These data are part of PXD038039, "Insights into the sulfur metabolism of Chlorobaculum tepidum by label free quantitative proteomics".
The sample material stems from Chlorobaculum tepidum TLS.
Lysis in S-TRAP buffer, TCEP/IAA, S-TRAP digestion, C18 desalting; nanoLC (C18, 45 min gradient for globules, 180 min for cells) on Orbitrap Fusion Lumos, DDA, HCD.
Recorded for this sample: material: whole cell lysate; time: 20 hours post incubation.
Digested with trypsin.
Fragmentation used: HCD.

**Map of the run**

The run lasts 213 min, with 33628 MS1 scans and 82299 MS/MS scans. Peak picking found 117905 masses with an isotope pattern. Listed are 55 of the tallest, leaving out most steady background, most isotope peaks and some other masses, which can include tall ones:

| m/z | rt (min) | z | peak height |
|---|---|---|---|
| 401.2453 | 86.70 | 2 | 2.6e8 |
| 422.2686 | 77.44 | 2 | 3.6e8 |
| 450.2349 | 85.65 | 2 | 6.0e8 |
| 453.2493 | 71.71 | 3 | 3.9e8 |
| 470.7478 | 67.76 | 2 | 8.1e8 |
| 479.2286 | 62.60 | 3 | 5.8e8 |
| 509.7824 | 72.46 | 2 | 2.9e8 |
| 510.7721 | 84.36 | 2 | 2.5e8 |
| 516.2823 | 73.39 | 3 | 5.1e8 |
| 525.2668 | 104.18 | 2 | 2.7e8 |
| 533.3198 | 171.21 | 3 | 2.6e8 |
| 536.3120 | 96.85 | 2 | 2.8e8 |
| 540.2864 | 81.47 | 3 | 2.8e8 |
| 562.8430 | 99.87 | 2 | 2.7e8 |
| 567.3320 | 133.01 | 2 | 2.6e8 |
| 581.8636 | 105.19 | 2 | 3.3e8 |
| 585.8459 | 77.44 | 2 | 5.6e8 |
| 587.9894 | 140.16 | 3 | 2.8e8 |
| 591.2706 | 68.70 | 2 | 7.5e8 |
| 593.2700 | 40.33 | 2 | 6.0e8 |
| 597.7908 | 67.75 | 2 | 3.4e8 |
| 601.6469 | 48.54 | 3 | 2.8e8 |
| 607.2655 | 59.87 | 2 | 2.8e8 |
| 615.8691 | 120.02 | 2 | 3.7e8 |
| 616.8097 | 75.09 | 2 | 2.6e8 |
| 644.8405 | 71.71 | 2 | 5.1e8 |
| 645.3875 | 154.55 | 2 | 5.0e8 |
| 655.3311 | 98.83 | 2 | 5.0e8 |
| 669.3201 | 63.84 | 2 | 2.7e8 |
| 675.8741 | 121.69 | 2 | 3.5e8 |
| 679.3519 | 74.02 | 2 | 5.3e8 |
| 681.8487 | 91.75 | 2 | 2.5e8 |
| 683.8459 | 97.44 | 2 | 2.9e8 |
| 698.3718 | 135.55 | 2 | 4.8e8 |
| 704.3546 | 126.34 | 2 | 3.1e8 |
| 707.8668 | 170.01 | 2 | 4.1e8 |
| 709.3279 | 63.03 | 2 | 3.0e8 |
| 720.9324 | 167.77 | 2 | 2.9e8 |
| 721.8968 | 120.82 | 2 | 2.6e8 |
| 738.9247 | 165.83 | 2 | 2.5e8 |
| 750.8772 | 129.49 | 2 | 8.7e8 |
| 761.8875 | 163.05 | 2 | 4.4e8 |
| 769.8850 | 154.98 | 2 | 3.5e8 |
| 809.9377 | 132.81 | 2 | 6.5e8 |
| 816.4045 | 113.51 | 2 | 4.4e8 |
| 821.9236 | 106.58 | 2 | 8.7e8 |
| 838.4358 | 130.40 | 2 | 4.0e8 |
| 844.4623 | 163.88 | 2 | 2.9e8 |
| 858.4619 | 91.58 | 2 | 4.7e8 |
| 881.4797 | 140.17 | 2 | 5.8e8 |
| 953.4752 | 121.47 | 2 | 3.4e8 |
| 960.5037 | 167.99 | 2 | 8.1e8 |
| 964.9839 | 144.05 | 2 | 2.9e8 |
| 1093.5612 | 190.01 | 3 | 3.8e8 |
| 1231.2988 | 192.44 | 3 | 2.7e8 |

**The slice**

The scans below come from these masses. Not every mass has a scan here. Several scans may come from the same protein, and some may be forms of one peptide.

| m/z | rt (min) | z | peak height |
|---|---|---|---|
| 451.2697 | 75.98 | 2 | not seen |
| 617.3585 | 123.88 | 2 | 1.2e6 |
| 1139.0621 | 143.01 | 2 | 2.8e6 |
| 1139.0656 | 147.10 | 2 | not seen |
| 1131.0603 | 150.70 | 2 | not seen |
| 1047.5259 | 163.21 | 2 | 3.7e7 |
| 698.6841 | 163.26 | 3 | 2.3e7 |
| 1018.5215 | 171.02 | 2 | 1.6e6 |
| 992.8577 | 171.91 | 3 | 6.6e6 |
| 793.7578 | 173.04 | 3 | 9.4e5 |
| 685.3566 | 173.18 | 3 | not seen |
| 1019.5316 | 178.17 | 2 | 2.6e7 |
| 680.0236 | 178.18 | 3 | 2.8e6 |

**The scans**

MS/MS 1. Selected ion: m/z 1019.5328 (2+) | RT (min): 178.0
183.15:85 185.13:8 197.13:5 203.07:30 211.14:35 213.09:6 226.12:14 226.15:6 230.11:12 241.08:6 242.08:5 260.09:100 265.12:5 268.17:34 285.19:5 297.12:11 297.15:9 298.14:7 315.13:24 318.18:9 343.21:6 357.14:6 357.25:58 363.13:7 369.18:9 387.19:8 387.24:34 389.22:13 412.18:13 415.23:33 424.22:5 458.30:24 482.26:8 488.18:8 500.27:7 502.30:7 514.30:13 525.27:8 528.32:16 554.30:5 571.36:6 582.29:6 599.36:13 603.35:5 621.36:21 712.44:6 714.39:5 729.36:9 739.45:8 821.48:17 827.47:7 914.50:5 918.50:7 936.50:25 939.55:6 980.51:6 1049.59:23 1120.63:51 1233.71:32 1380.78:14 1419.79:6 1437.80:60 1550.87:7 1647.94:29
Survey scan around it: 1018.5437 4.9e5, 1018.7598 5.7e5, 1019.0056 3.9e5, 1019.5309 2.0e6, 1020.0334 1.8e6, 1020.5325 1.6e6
Fragment annotation: 183.15 int PI-CO | 185.13 int IA | 203.07 b2 | 211.14 int PI | 242.08 b3-H2O | 260.09 b3 | 265.12 int YT | 268.17 int PIG | 318.18 int IGF | 357.25 y3 | 387.19 int AIDS | 389.22 int GFIA | 415.23 int PIGF | 458.30 y4 | 488.18 b5 | 528.32 int PIGFI | 599.36 int PIGFIA | 603.35 y5-H2O | 621.36 y5 | 821.48 y7 | 918.50 y17(2+) | 936.50 y8 | 1049.59 y9 | 1120.63 y10 | 1233.71 y11 | 1380.78 y12 | 1419.79 y13-H2O | 1437.80 y13 | 1647.94 y15
Likeliest peptide: SDGMPIGFIAIDSIYTPIK
Probability: 99%
Also possible: nothing close
Protein: DNA-directed RNA polymerase subunit alpha (rpoA, Q8KAJ8)

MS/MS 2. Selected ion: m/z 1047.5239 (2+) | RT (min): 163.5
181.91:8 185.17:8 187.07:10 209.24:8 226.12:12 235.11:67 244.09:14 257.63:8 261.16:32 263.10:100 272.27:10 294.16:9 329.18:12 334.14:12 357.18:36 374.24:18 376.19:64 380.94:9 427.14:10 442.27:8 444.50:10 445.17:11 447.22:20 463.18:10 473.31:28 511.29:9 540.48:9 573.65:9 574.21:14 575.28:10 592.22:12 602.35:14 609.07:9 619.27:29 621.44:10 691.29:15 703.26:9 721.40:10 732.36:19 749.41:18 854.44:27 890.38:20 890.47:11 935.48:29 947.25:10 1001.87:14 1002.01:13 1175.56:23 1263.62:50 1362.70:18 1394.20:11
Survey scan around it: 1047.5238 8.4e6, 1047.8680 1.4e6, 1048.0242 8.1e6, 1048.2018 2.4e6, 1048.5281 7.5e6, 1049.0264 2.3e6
Fragment annotation: 187.07 int EG | 235.11 a2 | 244.09 int AGD | 261.16 y2 | 263.10 b2 | 334.14 int GEF | 357.18 int LAGD | 374.24 y3 | 376.19 b3 | 447.22 b4 | 463.18 int EGEF | 473.31 y4 | 602.35 y5 | 619.27 b6 | 732.36 b7 | 749.41 y6 | 935.48 y8 | 1175.56 y10-NH3 | 1263.62 y11 | 1362.70 y12
Likeliest peptide: DFLAGDIVAQEGEFEVLNK
Probability: 99%
Also possible: nothing close
Protein: DNA-directed RNA polymerase subunit alpha (rpoA, Q8KAJ8)

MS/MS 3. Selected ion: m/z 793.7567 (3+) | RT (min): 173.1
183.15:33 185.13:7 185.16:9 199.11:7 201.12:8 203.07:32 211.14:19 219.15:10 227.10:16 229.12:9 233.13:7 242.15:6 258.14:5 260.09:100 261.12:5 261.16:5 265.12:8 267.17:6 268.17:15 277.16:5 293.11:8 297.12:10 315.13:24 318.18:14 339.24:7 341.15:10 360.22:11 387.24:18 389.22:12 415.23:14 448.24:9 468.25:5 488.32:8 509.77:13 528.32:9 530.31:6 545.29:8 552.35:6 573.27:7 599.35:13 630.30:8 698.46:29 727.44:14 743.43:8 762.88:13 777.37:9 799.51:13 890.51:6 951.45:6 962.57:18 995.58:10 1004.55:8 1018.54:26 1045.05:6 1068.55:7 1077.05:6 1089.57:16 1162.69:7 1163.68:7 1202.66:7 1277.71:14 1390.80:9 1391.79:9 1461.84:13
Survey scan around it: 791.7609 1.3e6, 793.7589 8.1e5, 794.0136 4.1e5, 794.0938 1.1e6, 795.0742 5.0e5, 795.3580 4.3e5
Against scan 1, the neutral mass is about 341.20 Da heavier. Shared peaks include scan 1's b2 and b3. Shifted by that mass: scan 1's y3 to 698.46 (y6 here), y4 to 799.51 (y7 here), y5 to 962.57 (y8 here), y7 to 1162.69 (y10 here), y8 to 1277.71 (y11 here).
Fragment annotation: 203.07 b2 | 260.09 b3 | 268.17 int PIG | 318.18 int IGF | 339.24 int PIK | 360.22 y3 | 389.22 int GFIA | 415.23 int PIGF | 488.32 y4 | 528.32 int PIGFI | 552.35 int PIKNV | 599.35 int PIGFIA | 698.46 y6 | 799.51 y7 | 962.57 y8 | 1162.69 y10 | 1163.68 y10 M+1 | 1277.71 y11 | 1390.80 y12 | 1391.79 y12 M+1 | 1461.84 y13
Likeliest peptide: SDGMPIGFIAIDSIYTPIKNVK
Probability: 99%
Also possible: nothing close
Protein: DNA-directed RNA polymerase subunit alpha (rpoA, Q8KAJ8)

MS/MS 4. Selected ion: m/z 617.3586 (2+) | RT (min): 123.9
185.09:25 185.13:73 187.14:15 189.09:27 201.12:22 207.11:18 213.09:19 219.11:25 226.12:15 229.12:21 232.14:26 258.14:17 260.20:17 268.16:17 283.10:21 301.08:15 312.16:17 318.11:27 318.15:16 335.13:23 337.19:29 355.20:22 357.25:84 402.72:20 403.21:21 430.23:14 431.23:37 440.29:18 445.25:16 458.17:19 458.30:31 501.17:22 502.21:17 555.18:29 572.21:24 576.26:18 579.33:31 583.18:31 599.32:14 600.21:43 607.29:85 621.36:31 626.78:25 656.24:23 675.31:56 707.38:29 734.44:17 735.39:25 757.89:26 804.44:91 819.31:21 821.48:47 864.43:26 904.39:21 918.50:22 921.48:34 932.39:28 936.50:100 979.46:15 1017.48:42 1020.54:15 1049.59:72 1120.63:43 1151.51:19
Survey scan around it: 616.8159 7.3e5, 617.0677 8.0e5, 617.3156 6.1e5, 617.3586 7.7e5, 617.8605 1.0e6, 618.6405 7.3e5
Compared with scan 1, the neutral mass is about 804.35 Da lighter. Recurring here: that scan's y3, y4, y5, y7, y8, y9 and y10.
Fragment annotation: 185.13 b2 | 260.20 y2 | 357.25 y3 | 440.29 y4-H2O | 458.30 y4 | 621.36 y5 | 734.44 y6 | 821.48 y7 | 918.50 y8-H2O | 936.50 y8 | 1049.59 y9 | 1120.63 y10
Likeliest peptide: IAIDSIYTPIK
Probability: 99%
Also possible: nothing close
Protein: DNA-directed RNA polymerase subunit alpha (rpoA, Q8KAJ8)

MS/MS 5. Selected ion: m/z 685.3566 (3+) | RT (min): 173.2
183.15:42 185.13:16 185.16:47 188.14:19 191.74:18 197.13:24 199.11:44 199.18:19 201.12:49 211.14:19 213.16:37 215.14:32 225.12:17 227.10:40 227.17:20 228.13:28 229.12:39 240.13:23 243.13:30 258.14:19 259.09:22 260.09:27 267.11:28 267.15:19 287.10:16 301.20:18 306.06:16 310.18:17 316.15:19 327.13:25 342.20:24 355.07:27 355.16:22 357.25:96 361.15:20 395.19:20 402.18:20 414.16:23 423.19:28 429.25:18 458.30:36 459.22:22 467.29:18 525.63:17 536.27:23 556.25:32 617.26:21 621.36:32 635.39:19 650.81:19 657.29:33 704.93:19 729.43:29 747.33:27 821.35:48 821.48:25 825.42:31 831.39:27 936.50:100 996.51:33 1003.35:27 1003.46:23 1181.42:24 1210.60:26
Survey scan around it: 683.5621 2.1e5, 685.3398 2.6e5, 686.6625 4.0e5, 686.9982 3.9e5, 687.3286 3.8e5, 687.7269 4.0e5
Against scan 1, this peptide measures about 16.00 Da heavier. The peaks in common include that scan's b3, y3, y4, y5, y7 and y8.
Fragment annotation: 260.09 b3 | 316.15 int IDS | 357.25 y3 | 458.30 y4 | 617.26 b6 | 621.36 y5 | 821.35 b8 | 821.48 y7 | 936.50 y8
Likeliest peptide: SDGM[+15.9949]PIGFIAIDSIYTPIK
Probability: 90%
Also possible: nothing close
Protein: DNA-directed RNA polymerase subunit alpha (rpoA, Q8KAJ8)

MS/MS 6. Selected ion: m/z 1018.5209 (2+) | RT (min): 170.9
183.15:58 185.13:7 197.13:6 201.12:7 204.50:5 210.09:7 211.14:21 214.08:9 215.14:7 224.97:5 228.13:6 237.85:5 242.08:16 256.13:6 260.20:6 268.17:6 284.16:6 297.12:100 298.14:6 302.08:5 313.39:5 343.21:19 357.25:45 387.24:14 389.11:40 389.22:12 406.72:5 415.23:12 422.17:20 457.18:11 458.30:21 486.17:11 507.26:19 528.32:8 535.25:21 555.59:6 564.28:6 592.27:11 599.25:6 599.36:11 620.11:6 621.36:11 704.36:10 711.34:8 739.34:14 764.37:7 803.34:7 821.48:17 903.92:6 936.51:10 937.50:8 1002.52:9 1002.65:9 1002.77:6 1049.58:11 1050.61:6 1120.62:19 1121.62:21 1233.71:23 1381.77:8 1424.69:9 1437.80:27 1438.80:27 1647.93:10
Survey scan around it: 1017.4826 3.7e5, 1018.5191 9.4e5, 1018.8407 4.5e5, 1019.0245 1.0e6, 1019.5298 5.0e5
Compared with scan 5, the neutral mass is about 18.02 Da lighter. Recurring here: that scan's y3, y4, y5, y7 and y8. Shifted by that mass: scan 5's b6 to 599.25, b8 to 803.34.
Fragment annotation: 214.08 a3 | 242.08 b3 | 260.20 y2 | 268.17 int PIG | 302.08 int D[-18.0106]GM[+15.9949] | 357.25 y3 | 389.11 b4 | 389.22 int GFIA | 415.23 int PIGF | 422.17 b5-CH4SO | 458.30 y4 | 486.17 b5 | 528.32 int PIGFI | 535.25 b6-CH4SO | 592.27 b7-CH4SO | 599.25 b6 | 599.36 int PIGFIA | 621.36 y5 | 739.34 b8-CH4SO | 803.34 b8 | 821.48 y7 | 936.51 y8 | 1049.58 y9 | 1120.62 y10 | 1121.62 y10 M+1 | 1233.71 y11 | 1437.80 y13 | 1438.80 y13 M+1 | 1647.93 y15
Likeliest peptide: SD[-18.0106]GM[+15.9949]PIGFIAIDSIYTPIK
Probability: 55%
Also possible: S[-18.0106]DGM[+15.9949]PIGFIAIDSIYTPIK (30%)
Protein: DNA-directed RNA polymerase subunit alpha (rpoA, Q8KAJ8)

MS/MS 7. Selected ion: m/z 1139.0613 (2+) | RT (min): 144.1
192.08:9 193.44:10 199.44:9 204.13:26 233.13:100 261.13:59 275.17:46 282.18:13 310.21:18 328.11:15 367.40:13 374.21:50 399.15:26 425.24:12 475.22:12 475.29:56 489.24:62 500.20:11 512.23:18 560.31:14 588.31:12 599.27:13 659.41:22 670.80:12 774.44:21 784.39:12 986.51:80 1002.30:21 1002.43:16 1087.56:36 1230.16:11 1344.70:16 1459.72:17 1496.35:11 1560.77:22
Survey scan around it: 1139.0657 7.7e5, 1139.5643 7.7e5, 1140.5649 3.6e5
Fragment annotation: 204.13 y2 | 233.13 a2 | 261.13 b2 | 275.17 y3 | 310.21 b3-CH4SO | 328.11 int PDD | 374.21 b3 | 399.15 int PDDA | 425.24 b4-CH4SO | 475.29 y5 | 489.24 b4 | 512.23 int PDDAI | 560.31 a5 | 588.31 b5 | 599.27 int PDDAIS | 659.41 y7 | 774.44 y8 | 986.51 y10 | 1087.56 y11 | 1344.70 y14 | 1459.72 y15 | 1560.77 y16
Likeliest peptide: M[+15.9949]ILDVETDGSITPDDAISLAGK
Probability: 99%
Also possible: nothing close
Protein: DNA-directed RNA polymerase subunit alpha (rpoA, Q8KAJ8)

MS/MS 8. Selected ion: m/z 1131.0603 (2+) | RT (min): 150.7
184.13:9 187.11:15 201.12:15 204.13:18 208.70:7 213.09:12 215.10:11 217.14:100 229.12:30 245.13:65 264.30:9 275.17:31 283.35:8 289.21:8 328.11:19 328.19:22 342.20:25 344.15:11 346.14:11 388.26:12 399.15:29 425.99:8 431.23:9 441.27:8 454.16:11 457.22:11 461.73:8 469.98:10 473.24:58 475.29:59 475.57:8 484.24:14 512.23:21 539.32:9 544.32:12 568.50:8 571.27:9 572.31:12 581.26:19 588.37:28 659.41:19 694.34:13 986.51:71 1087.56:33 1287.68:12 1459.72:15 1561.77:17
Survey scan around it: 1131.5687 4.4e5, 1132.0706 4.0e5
Compared with scan 7, this peptide measures about 16.00 Da lighter. Recurring here: that scan's y2, y3, y5, y7, y10, y11 and y15. Moved by the same mass: scan 7's b2 to 245.13, b4 to 473.24, b5 to 572.31.
Fragment annotation: 187.11 y2-NH3 | 201.12 int SI | 204.13 y2 | 213.09 int PD | 215.10 int DV | 217.14 a2 | 229.12 int LD | 245.13 b2 | 275.17 y3 | 328.11 int PDD | 328.19 int LDV | 342.20 int ILD | 344.15 int DVE | 388.26 y4 | 399.15 int PDDA | 441.27 int ILDV | 473.24 b4 | 475.29 y5 | 512.23 int PDDAI | 544.32 a5 | 572.31 b5 | 588.37 y6 | 659.41 y7 | 986.51 y10 | 1087.56 y11 | 1287.68 y13 | 1459.72 y15
Likeliest peptide: MILDVETDGSITPDDAISLAGK
Probability: 99%
Also possible: nothing close
Protein: DNA-directed RNA polymerase subunit alpha (rpoA, Q8KAJ8)

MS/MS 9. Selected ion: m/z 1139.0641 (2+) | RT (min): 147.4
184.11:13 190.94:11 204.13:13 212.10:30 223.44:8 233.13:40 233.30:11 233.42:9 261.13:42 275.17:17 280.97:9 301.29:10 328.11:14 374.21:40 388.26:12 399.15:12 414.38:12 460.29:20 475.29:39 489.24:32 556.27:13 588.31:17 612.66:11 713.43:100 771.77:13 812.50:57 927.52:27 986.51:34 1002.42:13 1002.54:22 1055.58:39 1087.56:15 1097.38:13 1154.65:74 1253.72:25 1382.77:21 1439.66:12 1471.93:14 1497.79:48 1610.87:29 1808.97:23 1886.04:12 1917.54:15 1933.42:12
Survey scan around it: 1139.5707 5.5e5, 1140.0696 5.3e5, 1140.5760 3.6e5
Same precursor as scan 7, but 3 min later. Recurring here: scan 7's b3, b4, b5, y2, y3, y5, y10 and y11.
Fragment annotation: 204.13 y2 | 233.13 a2 | 261.13 b2 | 275.17 y3 | 328.11 int PDD | 374.21 b3 | 388.26 y4 | 399.15 int PDDA | 475.29 y5 | 489.24 b4 | 588.31 b5 | 986.51 y10 | 1087.56 y11
Likeliest peptide: M[+15.9949]ILDVETDGSITPDDAISLAGK
Probability: 90%
Also possible: nothing close
Protein: DNA-directed RNA polymerase subunit alpha (rpoA, Q8KAJ8)
Likely also present: EEPNPTLDEVVQDVPGVVVSR, charge 2, m/z 1139.58; its peaks: 460.29 y4 | 713.43 y7 | 812.50 y8 | 927.52 y9 | 1055.58 y10 | 1154.65 y11 | 1253.72 y12 | 1382.77 y13 | 1497.79 y14 | 1610.87 y15 | 1808.97 y17

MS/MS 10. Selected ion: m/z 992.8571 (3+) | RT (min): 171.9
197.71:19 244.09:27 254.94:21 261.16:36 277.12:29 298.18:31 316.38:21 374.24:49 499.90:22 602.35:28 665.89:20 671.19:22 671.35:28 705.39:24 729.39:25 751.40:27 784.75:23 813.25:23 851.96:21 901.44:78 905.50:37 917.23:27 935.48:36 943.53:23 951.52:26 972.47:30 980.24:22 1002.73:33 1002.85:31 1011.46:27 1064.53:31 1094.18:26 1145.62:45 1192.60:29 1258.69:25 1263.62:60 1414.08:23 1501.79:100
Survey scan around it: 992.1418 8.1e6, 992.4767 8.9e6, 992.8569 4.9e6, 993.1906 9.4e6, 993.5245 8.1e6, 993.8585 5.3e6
Against scan 2, this peptide measures about 882.52 Da heavier. The peaks in common include scan 2's y2, y3, y5, y8 and y11. Shifted by that mass: scan 2's b2 to 1145.62 (b11 here), b3 to 1258.69 (b12 here), b6 to 1501.79 (b15 here).
Fragment annotation: 244.09 int AGD | 261.16 y2 | 277.12 int EF | 298.18 b3-H2O | 374.24 y3 | 602.35 y5 | 729.39 y13-H2O(2+) | 751.40 b15(2+) | 935.48 y8 | 1064.53 y9 | 1145.62 b11 | 1192.60 y10 | 1258.69 b12 | 1263.62 y11 | 1501.79 b15
Likeliest peptide: TTLTLAGPKDFLAGDIVAQEGEFEVLNK
Probability: 90%
Also possible: nothing close
Protein: DNA-directed RNA polymerase subunit alpha (rpoA, Q8KAJ8)

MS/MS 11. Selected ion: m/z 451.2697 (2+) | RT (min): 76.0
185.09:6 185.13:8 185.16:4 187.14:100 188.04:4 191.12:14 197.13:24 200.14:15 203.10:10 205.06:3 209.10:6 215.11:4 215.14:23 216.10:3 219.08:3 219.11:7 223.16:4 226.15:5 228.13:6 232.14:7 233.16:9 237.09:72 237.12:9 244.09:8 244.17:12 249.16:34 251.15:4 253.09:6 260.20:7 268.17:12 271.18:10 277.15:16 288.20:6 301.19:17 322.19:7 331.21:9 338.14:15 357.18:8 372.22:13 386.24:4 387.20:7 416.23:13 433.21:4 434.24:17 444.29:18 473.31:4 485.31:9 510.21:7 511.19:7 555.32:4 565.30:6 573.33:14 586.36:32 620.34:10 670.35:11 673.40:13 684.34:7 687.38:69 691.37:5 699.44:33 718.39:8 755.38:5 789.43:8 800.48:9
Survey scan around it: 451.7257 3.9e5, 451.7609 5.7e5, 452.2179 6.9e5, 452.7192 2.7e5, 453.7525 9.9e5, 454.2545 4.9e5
Fragment annotation: 185.09 b2-H2O | 203.10 b2 | 226.15 y2-H2O | 244.17 y2 | 301.19 y3 | 372.22 y4 | 485.31 y5 | 586.36 y6 | 699.44 y7 | 800.48 y8
Likeliest peptide: TTLTLAGPK
Probability: 99%
Also possible: nothing close
Protein: DNA-directed RNA polymerase subunit alpha (rpoA, Q8KAJ8)
Likely also present: TLNELVGR, charge 2, m/z 451.26; its peaks: 215.14 b2 | 232.14 y2 | 331.21 y3 | 444.29 y4 | 573.33 y5 | 687.38 y6

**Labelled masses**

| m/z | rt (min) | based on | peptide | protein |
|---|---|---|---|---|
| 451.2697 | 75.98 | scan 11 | TTLTLAGPK | rpoA |
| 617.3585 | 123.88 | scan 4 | IAIDSIYTPIK | rpoA |
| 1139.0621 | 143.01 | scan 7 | M[+15.9949]ILDVETDGSITPDDAISLAGK | rpoA |
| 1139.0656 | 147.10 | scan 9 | M[+15.9949]ILDVETDGSITPDDAISLAGK | rpoA |
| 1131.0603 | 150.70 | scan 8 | MILDVETDGSITPDDAISLAGK | rpoA |
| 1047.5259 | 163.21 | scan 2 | DFLAGDIVAQEGEFEVLNK | rpoA |
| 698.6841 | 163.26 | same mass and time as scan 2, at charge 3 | DFLAGDIVAQEGEFEVLNK | rpoA |
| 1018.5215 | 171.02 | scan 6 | SD[-18.0106]GM[+15.9949]PIGFIAIDSIYTPIK (site uncertain) | rpoA |
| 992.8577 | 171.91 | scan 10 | TTLTLAGPKDFLAGDIVAQEGEFEVLNK | rpoA |
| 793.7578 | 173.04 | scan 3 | SDGMPIGFIAIDSIYTPIKNVK | rpoA |
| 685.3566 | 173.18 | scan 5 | SDGM[+15.9949]PIGFIAIDSIYTPIK | rpoA |
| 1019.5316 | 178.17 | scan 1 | SDGMPIGFIAIDSIYTPIK | rpoA |
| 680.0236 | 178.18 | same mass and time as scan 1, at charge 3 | SDGMPIGFIAIDSIYTPIK | rpoA |

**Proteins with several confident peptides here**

- Scans 1, 2, 3, 4, 5, 6, 7, 8, 9, 10 and 11: 7 peptides of DNA-directed RNA polymerase subunit alpha (rpoA, Q8KAJ8). These scans cover residues 99-126, 159-180 and 197-218 of its 328 residues.